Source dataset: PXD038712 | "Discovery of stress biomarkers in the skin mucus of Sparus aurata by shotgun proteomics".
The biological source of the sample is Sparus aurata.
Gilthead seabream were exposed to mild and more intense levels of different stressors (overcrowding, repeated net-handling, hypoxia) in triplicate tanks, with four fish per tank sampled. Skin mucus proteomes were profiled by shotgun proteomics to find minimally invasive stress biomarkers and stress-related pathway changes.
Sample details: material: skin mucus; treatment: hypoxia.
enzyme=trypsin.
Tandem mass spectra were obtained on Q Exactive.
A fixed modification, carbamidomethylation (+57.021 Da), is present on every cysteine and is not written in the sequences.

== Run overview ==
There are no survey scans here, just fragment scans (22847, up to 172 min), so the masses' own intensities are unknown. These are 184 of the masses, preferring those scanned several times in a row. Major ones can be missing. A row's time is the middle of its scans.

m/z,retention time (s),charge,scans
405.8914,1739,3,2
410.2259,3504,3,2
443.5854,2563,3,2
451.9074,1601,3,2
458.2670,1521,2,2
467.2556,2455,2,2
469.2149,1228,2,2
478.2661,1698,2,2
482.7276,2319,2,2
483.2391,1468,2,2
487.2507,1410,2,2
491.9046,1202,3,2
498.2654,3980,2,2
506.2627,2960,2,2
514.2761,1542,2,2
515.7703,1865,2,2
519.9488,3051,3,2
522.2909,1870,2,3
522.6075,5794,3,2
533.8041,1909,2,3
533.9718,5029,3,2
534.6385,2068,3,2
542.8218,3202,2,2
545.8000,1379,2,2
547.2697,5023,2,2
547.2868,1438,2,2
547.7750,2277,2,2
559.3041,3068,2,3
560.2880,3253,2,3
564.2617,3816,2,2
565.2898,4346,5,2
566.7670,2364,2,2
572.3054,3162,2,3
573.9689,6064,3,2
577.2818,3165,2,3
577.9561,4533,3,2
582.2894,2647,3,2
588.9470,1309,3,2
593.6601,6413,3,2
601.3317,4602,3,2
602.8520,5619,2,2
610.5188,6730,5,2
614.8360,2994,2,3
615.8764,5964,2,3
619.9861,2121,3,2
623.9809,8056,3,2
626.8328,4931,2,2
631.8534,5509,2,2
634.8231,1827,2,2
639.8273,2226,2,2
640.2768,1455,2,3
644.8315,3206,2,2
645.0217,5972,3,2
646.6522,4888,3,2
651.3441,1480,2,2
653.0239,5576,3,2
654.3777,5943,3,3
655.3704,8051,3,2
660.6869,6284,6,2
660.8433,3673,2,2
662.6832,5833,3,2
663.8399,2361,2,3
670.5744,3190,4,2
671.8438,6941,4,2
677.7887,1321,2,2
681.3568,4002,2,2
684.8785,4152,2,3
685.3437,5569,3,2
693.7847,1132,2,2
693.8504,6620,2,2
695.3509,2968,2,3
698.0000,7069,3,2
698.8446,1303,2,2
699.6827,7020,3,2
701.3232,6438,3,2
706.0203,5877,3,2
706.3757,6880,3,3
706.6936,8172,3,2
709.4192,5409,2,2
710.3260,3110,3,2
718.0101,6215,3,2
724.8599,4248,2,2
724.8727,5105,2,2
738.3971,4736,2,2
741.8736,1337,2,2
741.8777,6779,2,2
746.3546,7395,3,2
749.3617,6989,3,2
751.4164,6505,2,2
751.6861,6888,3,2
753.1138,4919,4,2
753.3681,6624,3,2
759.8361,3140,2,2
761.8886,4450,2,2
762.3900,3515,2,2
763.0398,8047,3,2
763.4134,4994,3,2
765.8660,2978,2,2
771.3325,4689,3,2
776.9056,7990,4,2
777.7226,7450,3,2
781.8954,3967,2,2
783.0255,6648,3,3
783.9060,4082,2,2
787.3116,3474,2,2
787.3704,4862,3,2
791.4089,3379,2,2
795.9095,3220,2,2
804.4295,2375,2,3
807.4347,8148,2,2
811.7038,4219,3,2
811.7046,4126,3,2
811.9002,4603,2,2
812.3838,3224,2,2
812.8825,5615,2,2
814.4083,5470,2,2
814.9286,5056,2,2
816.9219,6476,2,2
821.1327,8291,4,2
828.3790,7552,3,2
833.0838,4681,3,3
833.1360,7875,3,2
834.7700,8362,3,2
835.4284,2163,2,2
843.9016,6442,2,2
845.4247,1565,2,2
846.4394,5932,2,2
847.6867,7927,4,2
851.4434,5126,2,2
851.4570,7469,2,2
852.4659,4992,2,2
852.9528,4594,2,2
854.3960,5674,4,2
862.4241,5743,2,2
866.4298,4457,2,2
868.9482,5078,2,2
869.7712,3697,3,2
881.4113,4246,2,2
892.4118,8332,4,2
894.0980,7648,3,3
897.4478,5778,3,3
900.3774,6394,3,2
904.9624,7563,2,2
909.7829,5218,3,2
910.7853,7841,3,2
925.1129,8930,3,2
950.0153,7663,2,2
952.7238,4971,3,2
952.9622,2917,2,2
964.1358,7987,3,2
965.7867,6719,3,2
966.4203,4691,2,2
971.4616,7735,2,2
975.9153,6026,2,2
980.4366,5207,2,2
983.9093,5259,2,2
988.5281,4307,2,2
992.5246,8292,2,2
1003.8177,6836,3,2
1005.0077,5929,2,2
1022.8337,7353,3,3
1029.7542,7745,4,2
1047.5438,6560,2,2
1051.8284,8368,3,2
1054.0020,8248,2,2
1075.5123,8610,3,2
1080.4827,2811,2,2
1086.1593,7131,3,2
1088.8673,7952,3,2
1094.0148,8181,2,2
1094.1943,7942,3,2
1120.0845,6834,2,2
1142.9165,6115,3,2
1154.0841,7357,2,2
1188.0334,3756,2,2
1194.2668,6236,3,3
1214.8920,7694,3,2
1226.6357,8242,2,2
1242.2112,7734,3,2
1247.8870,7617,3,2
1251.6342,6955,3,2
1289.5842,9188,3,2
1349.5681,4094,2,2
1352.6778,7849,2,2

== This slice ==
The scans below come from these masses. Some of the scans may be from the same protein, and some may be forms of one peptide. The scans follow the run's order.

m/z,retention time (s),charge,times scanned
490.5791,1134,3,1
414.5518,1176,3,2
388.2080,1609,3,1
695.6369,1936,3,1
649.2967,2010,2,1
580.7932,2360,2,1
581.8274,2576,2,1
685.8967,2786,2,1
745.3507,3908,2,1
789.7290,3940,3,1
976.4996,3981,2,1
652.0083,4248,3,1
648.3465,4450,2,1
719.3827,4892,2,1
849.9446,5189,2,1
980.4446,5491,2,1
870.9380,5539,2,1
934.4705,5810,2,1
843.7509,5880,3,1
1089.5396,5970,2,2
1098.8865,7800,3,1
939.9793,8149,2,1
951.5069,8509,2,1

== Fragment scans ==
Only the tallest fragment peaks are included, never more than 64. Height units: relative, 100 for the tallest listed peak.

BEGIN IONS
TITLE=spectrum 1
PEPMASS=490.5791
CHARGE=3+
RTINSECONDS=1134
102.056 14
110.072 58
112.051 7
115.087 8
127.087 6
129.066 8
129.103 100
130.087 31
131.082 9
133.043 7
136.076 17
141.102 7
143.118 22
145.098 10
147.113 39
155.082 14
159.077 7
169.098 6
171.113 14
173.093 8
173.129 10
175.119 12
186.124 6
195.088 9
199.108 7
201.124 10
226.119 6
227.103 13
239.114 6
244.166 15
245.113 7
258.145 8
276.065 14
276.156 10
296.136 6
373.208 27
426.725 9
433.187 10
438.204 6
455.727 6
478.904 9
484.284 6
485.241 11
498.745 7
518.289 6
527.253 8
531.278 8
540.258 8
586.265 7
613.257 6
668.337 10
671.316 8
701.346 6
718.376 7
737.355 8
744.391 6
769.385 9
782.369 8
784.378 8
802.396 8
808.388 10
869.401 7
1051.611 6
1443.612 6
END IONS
What each peak is:
- 102.06: E immonium
- 110.07: H immonium
- 129.10: y1-H2O
- 130.09: y1-NH3
- 141.10: b3-H2O(2+)
- 147.11: y1
- 169.10: b2-NH3
- 186.12: b2
- 258.15: y2-H2O
- 276.16: y2
- 296.14: THG internal
- 373.21: y3
- 498.75: b10(2+)
- 531.28: y5
- 540.26: b11-H2O(2+)
- 586.27: y11(2+)
- 668.34: y6
- 671.32: y13(2+)
- 701.35: b7
- 769.39: y7
- 784.38: b8-H2O
- 802.40: b8
Proposed sequence: KGLEDSATHGTPEK (confident)
From: Death associated protein 1b (DAPL1, A0A671YTY3)

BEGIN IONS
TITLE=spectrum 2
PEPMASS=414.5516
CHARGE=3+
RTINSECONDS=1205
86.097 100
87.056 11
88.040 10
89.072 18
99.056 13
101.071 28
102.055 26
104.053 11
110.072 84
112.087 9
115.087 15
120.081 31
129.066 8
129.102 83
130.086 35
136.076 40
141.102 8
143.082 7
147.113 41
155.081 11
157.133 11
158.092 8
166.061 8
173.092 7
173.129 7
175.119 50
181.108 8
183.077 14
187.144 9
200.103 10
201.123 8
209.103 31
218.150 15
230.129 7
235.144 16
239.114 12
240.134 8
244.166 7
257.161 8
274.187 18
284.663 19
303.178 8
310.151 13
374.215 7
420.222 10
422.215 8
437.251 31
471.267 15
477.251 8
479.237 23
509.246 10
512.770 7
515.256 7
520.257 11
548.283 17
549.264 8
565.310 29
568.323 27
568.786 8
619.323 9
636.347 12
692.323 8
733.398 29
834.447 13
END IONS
What each peak is:
- 101.07: Q immonium
- 110.07: H immonium
- 112.09: R-NH3 immonium
- 136.08: Y immonium
- 158.09: y1-NH3
- 175.12: y1
- 183.08: b2-NH3
- 200.10: b2
- 257.16: y2-NH3
- 274.19: y2
- 310.15: AHT internal
- 420.22: y3-NH3
- 437.25: y3
- 477.25: y8-H2O(2+)
- 509.25: b5
- 512.77: y9-H2O(2+)
- 548.28: y4-NH3
- 565.31: y4
- 619.32: y5-NH3
- 636.35: y5
- 733.40: y6
- 834.45: y7
Proposed sequence: AQAHTPAQYVR (confident)
From: Drebrin (si:dkey-40c11.2, A0A671Y814)

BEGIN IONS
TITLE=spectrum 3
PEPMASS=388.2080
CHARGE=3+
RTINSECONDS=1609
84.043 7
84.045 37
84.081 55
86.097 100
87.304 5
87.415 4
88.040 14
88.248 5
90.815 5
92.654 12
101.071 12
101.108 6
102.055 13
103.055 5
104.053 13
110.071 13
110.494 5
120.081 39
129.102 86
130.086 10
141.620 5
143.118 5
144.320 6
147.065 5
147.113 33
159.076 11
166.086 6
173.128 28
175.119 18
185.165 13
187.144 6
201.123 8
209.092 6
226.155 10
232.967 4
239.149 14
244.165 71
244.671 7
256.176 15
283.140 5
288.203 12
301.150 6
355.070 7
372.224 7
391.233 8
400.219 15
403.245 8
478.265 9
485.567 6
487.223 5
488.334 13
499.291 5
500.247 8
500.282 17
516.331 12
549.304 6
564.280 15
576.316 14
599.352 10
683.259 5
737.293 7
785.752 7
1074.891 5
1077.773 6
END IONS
What each peak is:
- 84.08: K-NH3 immonium
- 88.04: D immonium
- 101.11: K immonium
- 120.08: F immonium
- 129.10: y1-H2O
- 130.09: y1-NH3
- 147.11: y1
- 226.16: y2-H2O
- 244.17: y2
- 301.15: KGD internal
- 372.22: a4
- 391.23: y3
- 400.22: b4
- 478.27: y4
- 499.29: b5
- 500.25: b10-NH3(2+)
- 549.30: y5
Proposed sequence: VKGDVDASFPK (confident)
From: AHNAK nucleoprotein (AHNAK, A0A671VWS5)

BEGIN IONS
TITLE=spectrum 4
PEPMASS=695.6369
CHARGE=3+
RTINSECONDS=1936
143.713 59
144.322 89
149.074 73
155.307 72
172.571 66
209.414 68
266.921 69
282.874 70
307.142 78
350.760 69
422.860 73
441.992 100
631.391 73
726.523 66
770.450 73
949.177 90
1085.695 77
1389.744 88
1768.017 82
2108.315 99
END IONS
What each peak is: no assignments
Proposed sequence: no confident match

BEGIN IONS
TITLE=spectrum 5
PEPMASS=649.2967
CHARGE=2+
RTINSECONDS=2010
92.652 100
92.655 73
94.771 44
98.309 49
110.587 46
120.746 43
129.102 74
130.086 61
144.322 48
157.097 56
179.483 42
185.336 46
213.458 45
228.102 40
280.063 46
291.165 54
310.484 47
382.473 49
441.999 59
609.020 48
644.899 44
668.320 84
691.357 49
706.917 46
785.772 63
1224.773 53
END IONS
What each peak is:
- 129.10: a2
- 130.09: y1-NH3
- 157.10: b2
- 291.17: y3
- 668.32: y6
Proposed sequence: VGGDSDVTFEGSK (probable)
From: Ubiquitin carboxyl-terminal hydrolase 47 (USP47, A0A671XKL7)

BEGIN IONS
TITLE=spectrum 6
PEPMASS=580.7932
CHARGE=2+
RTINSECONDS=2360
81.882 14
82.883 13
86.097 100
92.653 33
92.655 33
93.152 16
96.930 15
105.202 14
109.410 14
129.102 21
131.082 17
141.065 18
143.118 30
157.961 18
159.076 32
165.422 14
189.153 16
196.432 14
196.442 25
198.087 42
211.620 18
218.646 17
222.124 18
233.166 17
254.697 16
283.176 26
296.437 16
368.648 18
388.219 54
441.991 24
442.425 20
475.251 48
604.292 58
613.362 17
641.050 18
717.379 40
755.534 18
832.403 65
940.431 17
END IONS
What each peak is:
- 86.10: L/I immonium
- 129.10: y1-H2O
- 131.08: a2
- 141.07: b2-H2O
- 159.08: b2
- 198.09: b3-H2O
- 388.22: y4
- 475.25: y5
- 604.29: y6
- 717.38: y7
- 832.40: y8
Proposed sequence: GTGIDIESPSGK (confident)
From: AHNAK nucleoprotein (AHNAK, A0A671VWS5)

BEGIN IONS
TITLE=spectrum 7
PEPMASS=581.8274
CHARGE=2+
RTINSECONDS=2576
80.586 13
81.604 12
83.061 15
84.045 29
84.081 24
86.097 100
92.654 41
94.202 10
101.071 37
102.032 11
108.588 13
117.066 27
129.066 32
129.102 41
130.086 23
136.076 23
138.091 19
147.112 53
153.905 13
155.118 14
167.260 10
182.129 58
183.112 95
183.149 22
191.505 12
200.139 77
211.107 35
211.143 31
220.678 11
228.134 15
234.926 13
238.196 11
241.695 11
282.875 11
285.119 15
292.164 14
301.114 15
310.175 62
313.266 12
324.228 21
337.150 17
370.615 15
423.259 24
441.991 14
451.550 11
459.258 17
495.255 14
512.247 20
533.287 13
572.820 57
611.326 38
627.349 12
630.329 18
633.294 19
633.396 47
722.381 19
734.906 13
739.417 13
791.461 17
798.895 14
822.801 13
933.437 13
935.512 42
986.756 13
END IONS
What each peak is:
- 84.05: Q-NH3 immonium
- 84.08: K-NH3 immonium
- 86.10: L/I immonium
- 101.07: a1
- 129.10: y1-H2O
- 130.09: y1-NH3
- 136.08: Y immonium
- 147.11: y1
- 183.15: PI-CO internal
- 200.14: a2
- 211.11: b2-NH3
- 211.14: PI internal
- 228.13: b2
- 292.16: y2-H2O
- 310.18: y2
- 324.23: PII internal
- 423.26: y3
- 459.26: y9-H2O(2+)
- 512.25: b6-H2O
- 572.82: precursor-H2O(2+)
- 633.40: y5
- 722.38: b8-H2O
- 791.46: y7
- 935.51: y9
Proposed sequence: QVGSGTPIIYK (confident)
From: Lamin A (LMNA, A0A671W445)

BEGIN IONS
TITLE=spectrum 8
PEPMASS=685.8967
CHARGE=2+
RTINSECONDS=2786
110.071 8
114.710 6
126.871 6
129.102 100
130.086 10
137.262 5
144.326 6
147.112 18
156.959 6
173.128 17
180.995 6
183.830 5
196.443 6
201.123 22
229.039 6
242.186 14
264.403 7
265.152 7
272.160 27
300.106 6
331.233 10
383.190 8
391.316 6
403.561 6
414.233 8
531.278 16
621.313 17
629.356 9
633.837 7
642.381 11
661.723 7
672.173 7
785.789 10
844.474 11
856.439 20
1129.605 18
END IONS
What each peak is:
- 129.10: y1-H2O
- 130.09: y1-NH3
- 147.11: y1
- 242.19: b2
- 331.23: y3
- 383.19: PDVA internal
- 414.23: b4
- 629.36: y12(2+)
- 642.38: y6
- 844.47: y8
- 1129.61: y11
Proposed sequence: IKGDITTPDVAIK (confident)
From: AHNAK nucleoprotein (AHNAK, A0A671VWS5)

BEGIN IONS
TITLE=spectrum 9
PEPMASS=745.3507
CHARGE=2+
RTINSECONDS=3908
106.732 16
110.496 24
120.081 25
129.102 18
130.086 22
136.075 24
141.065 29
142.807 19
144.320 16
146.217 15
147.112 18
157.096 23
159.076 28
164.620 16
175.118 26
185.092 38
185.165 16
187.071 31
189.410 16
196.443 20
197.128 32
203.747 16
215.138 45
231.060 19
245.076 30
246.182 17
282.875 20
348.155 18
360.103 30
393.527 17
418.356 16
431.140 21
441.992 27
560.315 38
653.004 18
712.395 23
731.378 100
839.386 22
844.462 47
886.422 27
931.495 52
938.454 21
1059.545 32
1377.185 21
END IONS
What each peak is:
- 129.10: y1-H2O
- 130.09: y1-NH3
- 147.11: y1
- 159.08: a2
- 187.07: b2
- 246.18: y2
- 360.10: DED internal
- 431.14: b4
- 560.32: y4
- 731.38: y6
- 844.46: y7
- 931.50: y8
- 1059.55: y9
Proposed sequence: ADEDQSLGNWQVK (confident)
From: Lamin A (LMNA, A0A671W445)

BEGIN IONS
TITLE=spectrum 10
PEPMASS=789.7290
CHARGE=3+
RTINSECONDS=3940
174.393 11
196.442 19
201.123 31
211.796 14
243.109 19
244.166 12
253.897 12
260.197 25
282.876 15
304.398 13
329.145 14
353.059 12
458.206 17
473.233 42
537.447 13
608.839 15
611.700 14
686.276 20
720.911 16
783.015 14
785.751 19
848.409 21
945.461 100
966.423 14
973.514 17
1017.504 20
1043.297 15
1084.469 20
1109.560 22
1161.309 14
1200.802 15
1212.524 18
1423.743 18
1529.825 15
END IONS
What each peak is:
- 243.11: b3
- 260.20: y2
- 329.15: NVD internal
- 473.23: y11(2+)
- 848.41: y10
- 945.46: y11
- 1109.56: b12
Proposed sequence: GANVDVKGPGVDIEAPGTGGGGSDLK (possible)
From: AHNAK nucleoprotein (AHNAK, A0A671VWS5), if the peptide is right

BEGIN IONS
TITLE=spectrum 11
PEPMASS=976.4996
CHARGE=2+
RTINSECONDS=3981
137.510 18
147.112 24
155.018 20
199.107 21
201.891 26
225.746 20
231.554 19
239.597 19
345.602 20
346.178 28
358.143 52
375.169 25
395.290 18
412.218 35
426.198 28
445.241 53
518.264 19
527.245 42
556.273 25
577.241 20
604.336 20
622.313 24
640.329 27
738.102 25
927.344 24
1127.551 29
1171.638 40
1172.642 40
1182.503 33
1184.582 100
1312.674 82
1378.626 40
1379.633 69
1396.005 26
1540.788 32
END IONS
What each peak is:
- 147.11: y1
- 199.11: b2
- 412.22: b4
- 426.20: PNVD internal
- 445.24: y5
- 527.25: b5
- 556.27: y6-H2O
- 622.31: b6-H2O
- 640.33: b6
- 1127.55: y11
- 1184.58: y12
- 1312.67: y13
- 1540.79: y15
Proposed sequence: TPNVDIKGPEVDIEGPSGK (probable)
From: AHNAK nucleoprotein (AHNAK, A0A671VWS5)

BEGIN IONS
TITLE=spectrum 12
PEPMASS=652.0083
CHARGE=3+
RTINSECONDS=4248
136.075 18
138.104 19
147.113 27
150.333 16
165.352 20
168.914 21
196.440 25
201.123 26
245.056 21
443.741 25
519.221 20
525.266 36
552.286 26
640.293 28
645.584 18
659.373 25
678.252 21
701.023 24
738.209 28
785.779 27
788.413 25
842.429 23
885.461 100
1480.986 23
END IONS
What each peak is:
- 147.11: y1
- 201.12: a2
- 525.27: PEANI internal
- 640.29: PEANID internal
- 659.37: y6
- 788.41: y7
- 842.43: b8
- 885.46: y8
Proposed sequence: VEGKDVDVNLPEANIDVK (probable)
From: AHNAK nucleoprotein (AHNAK, A0A671VWS5)

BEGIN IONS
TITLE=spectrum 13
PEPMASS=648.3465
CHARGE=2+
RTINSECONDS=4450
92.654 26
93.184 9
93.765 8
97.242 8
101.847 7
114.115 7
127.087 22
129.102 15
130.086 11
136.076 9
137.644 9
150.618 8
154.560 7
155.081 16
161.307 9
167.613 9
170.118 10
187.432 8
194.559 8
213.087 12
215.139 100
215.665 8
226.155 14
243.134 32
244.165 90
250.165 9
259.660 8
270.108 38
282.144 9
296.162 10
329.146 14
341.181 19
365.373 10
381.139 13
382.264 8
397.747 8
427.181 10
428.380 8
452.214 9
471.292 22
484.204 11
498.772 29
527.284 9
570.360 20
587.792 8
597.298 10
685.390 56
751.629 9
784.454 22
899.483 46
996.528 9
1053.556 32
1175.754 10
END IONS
What each peak is:
- 127.09: GP-CO internal
- 129.10: y1-H2O
- 130.09: y1-NH3
- 155.08: GP internal
- 213.09: PD internal
- 215.14: a2
- 226.16: y2-H2O
- 243.13: b2
- 244.17: y2
- 270.11: GPD internal
- 282.14: b3-H2O
- 329.15: DVN internal
- 427.18: PDVD internal
- 471.29: y4
- 498.77: y9(2+)
- 527.28: y10(2+)
- 570.36: y5
- 685.39: y6
- 784.45: y7
- 899.48: y8
- 996.53: y9
- 1053.56: y10
Proposed sequence: LEGPDVDVNLPK (confident)
From: AHNAK nucleoprotein (AHNAK, A0A671VWS5)

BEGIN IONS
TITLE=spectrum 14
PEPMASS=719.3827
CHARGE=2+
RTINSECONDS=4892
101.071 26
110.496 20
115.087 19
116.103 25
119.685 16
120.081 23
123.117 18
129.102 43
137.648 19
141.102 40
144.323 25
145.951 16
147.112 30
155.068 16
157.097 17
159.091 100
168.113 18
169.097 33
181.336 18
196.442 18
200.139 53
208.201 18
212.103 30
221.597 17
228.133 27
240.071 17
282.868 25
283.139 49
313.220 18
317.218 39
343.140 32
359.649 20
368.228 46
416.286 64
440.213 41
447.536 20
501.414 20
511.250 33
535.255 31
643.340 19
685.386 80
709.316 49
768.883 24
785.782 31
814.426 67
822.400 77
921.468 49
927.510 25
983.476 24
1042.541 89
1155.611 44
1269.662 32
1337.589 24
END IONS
What each peak is:
- 129.10: y1-H2O
- 141.10: a2
- 147.11: y1
- 169.10: b2
- 283.14: b3
- 317.22: y3
- 416.29: y4
- 440.21: PNID internal
- 511.25: b5
- 685.39: y7
- 814.43: y8
- 927.51: y9
- 1042.54: y10
- 1269.66: y12
Proposed sequence: APNIDIEGPDVGIK (confident)
From: AHNAK nucleoprotein (AHNAK, A0A671VWS5)

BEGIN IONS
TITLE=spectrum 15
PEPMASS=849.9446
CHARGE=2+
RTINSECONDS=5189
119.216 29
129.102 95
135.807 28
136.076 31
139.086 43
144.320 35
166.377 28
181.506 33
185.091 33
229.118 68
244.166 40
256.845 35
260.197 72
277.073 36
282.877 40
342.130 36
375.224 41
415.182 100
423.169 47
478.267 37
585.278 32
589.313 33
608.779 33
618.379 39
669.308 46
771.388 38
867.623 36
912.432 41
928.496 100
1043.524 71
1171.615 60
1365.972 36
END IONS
What each peak is:
- 129.10: y1-H2O
- 260.20: y2
- 342.13: DPE internal
- 375.22: y3
- 415.18: b4
- 589.31: y5
- 669.31: PELDVD internal
- 771.39: b7
- 928.50: y8
- 1043.52: y9
- 1171.62: y10
Proposed sequence: ADIDIKDPELDVDIK (confident)
From: AHNAK nucleoprotein (AHNAK, A0A671VWS5)

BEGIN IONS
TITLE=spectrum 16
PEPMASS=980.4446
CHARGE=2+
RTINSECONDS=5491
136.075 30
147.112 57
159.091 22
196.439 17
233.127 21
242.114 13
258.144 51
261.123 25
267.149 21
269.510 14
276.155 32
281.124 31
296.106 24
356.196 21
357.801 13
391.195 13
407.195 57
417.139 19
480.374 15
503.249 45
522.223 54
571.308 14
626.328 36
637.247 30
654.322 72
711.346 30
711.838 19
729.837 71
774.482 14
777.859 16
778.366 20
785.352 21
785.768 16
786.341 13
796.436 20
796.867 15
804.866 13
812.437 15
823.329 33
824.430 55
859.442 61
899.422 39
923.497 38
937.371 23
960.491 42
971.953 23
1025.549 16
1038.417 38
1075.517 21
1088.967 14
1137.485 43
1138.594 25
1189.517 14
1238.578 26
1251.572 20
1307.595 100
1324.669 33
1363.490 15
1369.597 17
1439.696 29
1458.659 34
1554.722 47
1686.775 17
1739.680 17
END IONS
What each peak is: no assignments
Proposed sequence: unknown

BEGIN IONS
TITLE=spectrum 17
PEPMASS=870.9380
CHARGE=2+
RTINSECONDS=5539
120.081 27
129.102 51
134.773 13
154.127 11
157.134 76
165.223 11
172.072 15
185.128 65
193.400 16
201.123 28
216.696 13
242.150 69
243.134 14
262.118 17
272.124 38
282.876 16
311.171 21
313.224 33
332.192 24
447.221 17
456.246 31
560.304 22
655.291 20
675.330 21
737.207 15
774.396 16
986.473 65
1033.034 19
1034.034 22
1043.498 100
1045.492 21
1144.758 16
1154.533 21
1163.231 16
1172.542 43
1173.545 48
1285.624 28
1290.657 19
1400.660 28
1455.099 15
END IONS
What each peak is:
- 129.10: y1-H2O
- 157.13: a2
- 185.13: b2
- 242.15: b3
- 243.13: IE internal
- 272.12: GVD internal
- 332.19: y3
- 447.22: y4
- 456.25: b5
- 560.30: y5
- 655.29: PDVDID internal
- 675.33: y6
- 774.40: y7
- 986.47: y9
- 1043.50: y10
- 1154.53: y11-H2O
- 1172.54: y11
- 1173.55: y11 M+1
- 1285.62: y12
- 1400.66: y13
Proposed sequence: AIGVDIEGPDVDIDGQK (confident)
From: AHNAK nucleoprotein (AHNAK, A0A671VWS5)

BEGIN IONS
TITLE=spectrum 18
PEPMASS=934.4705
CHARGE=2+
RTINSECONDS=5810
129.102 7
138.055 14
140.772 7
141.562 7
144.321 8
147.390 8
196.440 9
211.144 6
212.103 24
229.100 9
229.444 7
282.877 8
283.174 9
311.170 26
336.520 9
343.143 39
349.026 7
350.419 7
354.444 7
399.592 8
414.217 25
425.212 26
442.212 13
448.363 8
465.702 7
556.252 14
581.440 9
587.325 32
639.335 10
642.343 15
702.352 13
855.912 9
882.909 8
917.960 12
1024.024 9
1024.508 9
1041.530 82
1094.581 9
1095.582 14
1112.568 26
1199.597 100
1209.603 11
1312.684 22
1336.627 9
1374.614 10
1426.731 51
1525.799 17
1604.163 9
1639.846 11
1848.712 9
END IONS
What each peak is:
- 212.10: PN internal
- 229.10: b2
- 311.17: PNV internal
- 343.14: b3
- 414.22: a4
- 425.21: PNVN internal
- 442.21: b4
- 556.25: b5
- 587.33: y5
- 702.35: y6
- 1024.51: y9-NH3
- 1041.53: y9
- 1112.57: y10
- 1199.60: y11
- 1312.68: y12
- 1426.73: y13
- 1525.80: y14
- 1639.85: y15
Proposed sequence: MPNVNISAPEIDANLNR (confident)
From: AHNAK nucleoprotein (AHNAK, A0A671VWS5)

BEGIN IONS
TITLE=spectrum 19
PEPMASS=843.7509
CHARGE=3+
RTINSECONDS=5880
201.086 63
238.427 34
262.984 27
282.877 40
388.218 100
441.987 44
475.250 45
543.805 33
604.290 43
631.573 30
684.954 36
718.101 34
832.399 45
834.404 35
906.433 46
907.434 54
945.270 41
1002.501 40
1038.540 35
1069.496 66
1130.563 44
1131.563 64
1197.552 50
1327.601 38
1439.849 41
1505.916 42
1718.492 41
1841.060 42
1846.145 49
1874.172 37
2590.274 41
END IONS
What each peak is:
- 201.09: b2
- 388.22: y4
- 475.25: y5
- 604.29: y6
- 832.40: y8
- 1002.50: y10
- 1038.54: b10
- 1130.56: y12
Proposed sequence: AEIDIKAPEAEMTGAGIDIESPSGK (probable)
From: AHNAK nucleoprotein (AHNAK, A0A671VWS5)

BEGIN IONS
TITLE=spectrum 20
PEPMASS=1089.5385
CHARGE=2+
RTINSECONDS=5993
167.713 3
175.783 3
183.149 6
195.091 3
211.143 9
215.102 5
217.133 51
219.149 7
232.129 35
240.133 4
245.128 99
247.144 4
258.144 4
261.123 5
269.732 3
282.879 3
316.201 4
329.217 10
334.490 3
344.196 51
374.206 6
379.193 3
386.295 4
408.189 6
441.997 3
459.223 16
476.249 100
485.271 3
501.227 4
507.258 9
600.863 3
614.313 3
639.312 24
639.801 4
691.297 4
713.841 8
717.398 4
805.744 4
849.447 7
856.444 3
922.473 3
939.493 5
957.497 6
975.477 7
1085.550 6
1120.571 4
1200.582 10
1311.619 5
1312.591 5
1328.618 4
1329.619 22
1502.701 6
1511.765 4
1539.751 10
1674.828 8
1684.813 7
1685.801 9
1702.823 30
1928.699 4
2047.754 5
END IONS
What each peak is:
- 183.15: PL-CO internal
- 211.14: PL internal
- 215.10: y2-NH3
- 217.13: PF-CO internal
- 219.15: FV-CO internal
- 232.13: y2
- 240.13: b3-H2O
- 245.13: PF internal
- 247.14: FV internal
- 258.14: b3
- 261.12: YP internal
- 344.20: PFV internal
- 374.21: PLY internal
- 379.19: y3
- 408.19: YPF internal
- 459.22: y4-NH3
- 476.25: y4
- 485.27: b5
- 507.26: YPFV internal
- 614.31: b6
- 639.31: y5
- 713.84: b13(2+)
- 717.40: PLYPFV internal
- 849.45: y7
- 856.44: b8
- 939.49: b9-H2O
- 957.50: b9
- 1085.55: b10
- 1200.58: b11
- 1311.62: b12-H2O
- 1312.59: b12-NH3
- 1329.62: b12
- 1511.77: a14
- 1539.75: b14
- 1674.83: a15
- 1684.81: b15-H2O
- 1685.80: b15-NH3
- 1702.82: b15
Proposed sequence: LSGVQENKTQDEPLYPFVN (confident)
From: Cystatin-B (LOC115570103, A0A671W695)

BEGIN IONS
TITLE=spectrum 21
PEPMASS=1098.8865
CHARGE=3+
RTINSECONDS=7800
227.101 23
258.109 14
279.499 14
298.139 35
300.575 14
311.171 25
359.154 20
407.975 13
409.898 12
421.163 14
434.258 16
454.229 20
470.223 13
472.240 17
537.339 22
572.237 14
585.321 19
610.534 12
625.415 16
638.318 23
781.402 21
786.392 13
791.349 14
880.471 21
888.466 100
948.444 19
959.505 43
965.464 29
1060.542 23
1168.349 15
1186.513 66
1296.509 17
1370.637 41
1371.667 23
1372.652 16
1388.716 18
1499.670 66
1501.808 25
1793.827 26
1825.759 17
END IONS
What each peak is:
- 298.14: PEA internal
- 311.17: PNV internal
- 359.15: EAAS internal
- 434.26: y4
- 537.34: PNVIL internal
- 888.47: y8
- 948.44: b10-NH3
- 959.51: y9
- 965.46: b10
- 1060.54: y10
- 1371.67: b14-NH3
- 1388.72: b14
- 1501.81: b15
- 1793.83: y17
Proposed sequence: GPNVNTEGPVPNVILPEAASDYTAPEIN(deam)SSIK (possible)
From: AHNAK nucleoprotein (AHNAK, A0A671VWS5), if the peptide is right

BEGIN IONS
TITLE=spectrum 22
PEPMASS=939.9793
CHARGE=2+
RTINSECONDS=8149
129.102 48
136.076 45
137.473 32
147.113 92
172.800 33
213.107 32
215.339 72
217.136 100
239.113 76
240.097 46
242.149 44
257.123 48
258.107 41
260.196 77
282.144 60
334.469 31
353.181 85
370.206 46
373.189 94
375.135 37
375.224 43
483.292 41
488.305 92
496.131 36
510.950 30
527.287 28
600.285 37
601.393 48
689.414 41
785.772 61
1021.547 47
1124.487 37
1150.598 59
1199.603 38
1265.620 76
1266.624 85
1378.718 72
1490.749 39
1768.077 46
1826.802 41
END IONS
What each peak is:
- 129.10: y1-H2O
- 136.08: Y immonium
- 147.11: y1
- 217.14: a2
- 260.20: y2
- 370.21: LQQ internal
- 373.19: b3
- 375.22: y3
- 483.29: LQQL internal
- 488.31: y4
- 601.39: y5
- 1021.55: y8
- 1150.60: y9
- 1265.62: y10
- 1266.62: y10 M+1
- 1378.72: y11
Proposed sequence: MLQQLDEYQELLDIK (confident)
From: Lamin A (LMNA, A0A671W445)

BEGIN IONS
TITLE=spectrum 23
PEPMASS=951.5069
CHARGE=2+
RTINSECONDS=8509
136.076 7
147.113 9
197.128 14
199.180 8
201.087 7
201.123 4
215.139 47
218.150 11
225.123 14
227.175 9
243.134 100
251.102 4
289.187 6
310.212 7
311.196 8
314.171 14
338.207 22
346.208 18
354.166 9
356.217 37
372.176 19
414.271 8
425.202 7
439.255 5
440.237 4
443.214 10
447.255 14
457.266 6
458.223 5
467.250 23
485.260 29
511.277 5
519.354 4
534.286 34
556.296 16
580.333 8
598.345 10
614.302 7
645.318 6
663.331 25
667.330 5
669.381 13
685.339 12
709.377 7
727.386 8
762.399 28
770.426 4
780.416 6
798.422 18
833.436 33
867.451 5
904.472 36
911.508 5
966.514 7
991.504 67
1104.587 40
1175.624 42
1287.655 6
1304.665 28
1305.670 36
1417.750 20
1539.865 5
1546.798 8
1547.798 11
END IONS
What each peak is:
- 147.11: y1
- 199.18: LL-CO internal
- 201.09: EA internal
- 201.12: y2-NH3
- 215.14: a2
- 218.15: y2
- 225.12: b2-H2O
- 227.18: LL internal
- 243.13: b2
- 289.19: y3
- 314.17: LEA internal
- 338.21: b3-H2O
- 346.21: y4
- 354.17: ELE-H2O internal
- 356.22: b3
- 372.18: ELE internal
- 443.21: ELEA internal
- 447.26: y5
- 457.27: a4
- 467.25: b4-H2O
- 485.26: b4
- 534.29: y6
- 580.33: b5-H2O
- 598.35: b5
- 645.32: y7-H2O
- 663.33: y7
- 709.38: y15(2+)
- 727.39: b6
- 762.40: y8
- 770.43: a7
- 780.42: b7-H2O
- 798.42: b7
- 833.44: y9
- 904.47: y10
- 911.51: b8
- 991.50: y11
- 1104.59: y12
- 1175.62: y13
- 1304.67: y14
- 1305.67: y14 M+1
- 1417.75: y15
- 1546.80: y16
- 1547.80: y16 M+1
Proposed sequence: ELLELEALSAAVESTGAAK (confident)
From: Major vault protein (MVP, A0A671WGR6)

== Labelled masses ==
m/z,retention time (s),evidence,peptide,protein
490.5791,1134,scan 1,KGLEDSATHGTPEK,DAPL1
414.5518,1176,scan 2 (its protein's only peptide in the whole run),AQAHTPAQYVR,si:dkey-40c11.2 (rests on one peptide)
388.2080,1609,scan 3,VKGDVDASFPK,AHNAK
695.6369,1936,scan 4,unknown,-
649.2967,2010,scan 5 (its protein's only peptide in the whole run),VGGDSDVTFEGSK,USP47 (rests on one peptide)
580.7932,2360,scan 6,GTGIDIESPSGK,AHNAK
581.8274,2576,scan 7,QVGSGTPIIYK,LMNA
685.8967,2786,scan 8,IKGDITTPDVAIK,AHNAK
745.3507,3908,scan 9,ADEDQSLGNWQVK,LMNA
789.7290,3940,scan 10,GANVDVKGPGVDIEAPGTGGGGSDLK (uncertain),"AHNAK, if the peptide is right"
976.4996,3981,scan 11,TPNVDIKGPEVDIEGPSGK,AHNAK
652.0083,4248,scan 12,VEGKDVDVNLPEANIDVK,AHNAK
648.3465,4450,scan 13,LEGPDVDVNLPK,AHNAK
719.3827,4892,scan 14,APNIDIEGPDVGIK,AHNAK
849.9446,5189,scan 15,ADIDIKDPELDVDIK,AHNAK
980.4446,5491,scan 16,unknown,-
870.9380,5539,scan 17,AIGVDIEGPDVDIDGQK,AHNAK
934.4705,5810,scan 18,MPNVNISAPEIDANLNR,AHNAK
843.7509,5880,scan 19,AEIDIKAPEAEMTGAGIDIESPSGK,AHNAK
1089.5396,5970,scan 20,LSGVQENKTQDEPLYPFVN,Cystatin-B (A0A671W695)
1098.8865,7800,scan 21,GPNVNTEGPVPNVILPEAASDYTAPEIN(deam)SSIK (only a guess),"AHNAK, if the peptide is right"
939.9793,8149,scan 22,MLQQLDEYQELLDIK,LMNA
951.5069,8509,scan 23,ELLELEALSAAVESTGAAK,MVP

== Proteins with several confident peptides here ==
- Scans 3, 6, 8, 11, 12, 13, 14, 15, 17, 18 and 19: 11 peptides of AHNAK nucleoprotein (AHNAK, A0A671VWS5). These scans cover residues 1015-1033, 1116-1133, 1199-1215, 1943-1953, 2234-2245, 2378-2389, 5192-5216, 5905-5918, 5953-5967, 6013-6025 and 6270-6286 of its 6582 residues. Scans 10 and 21 may belong here too.
- Scans 7, 9 and 22: 3 peptides of Lamin A (LMNA, A0A671W445). These scans cover residues 345-359, 484-496 and 498-508 of its 651 residues.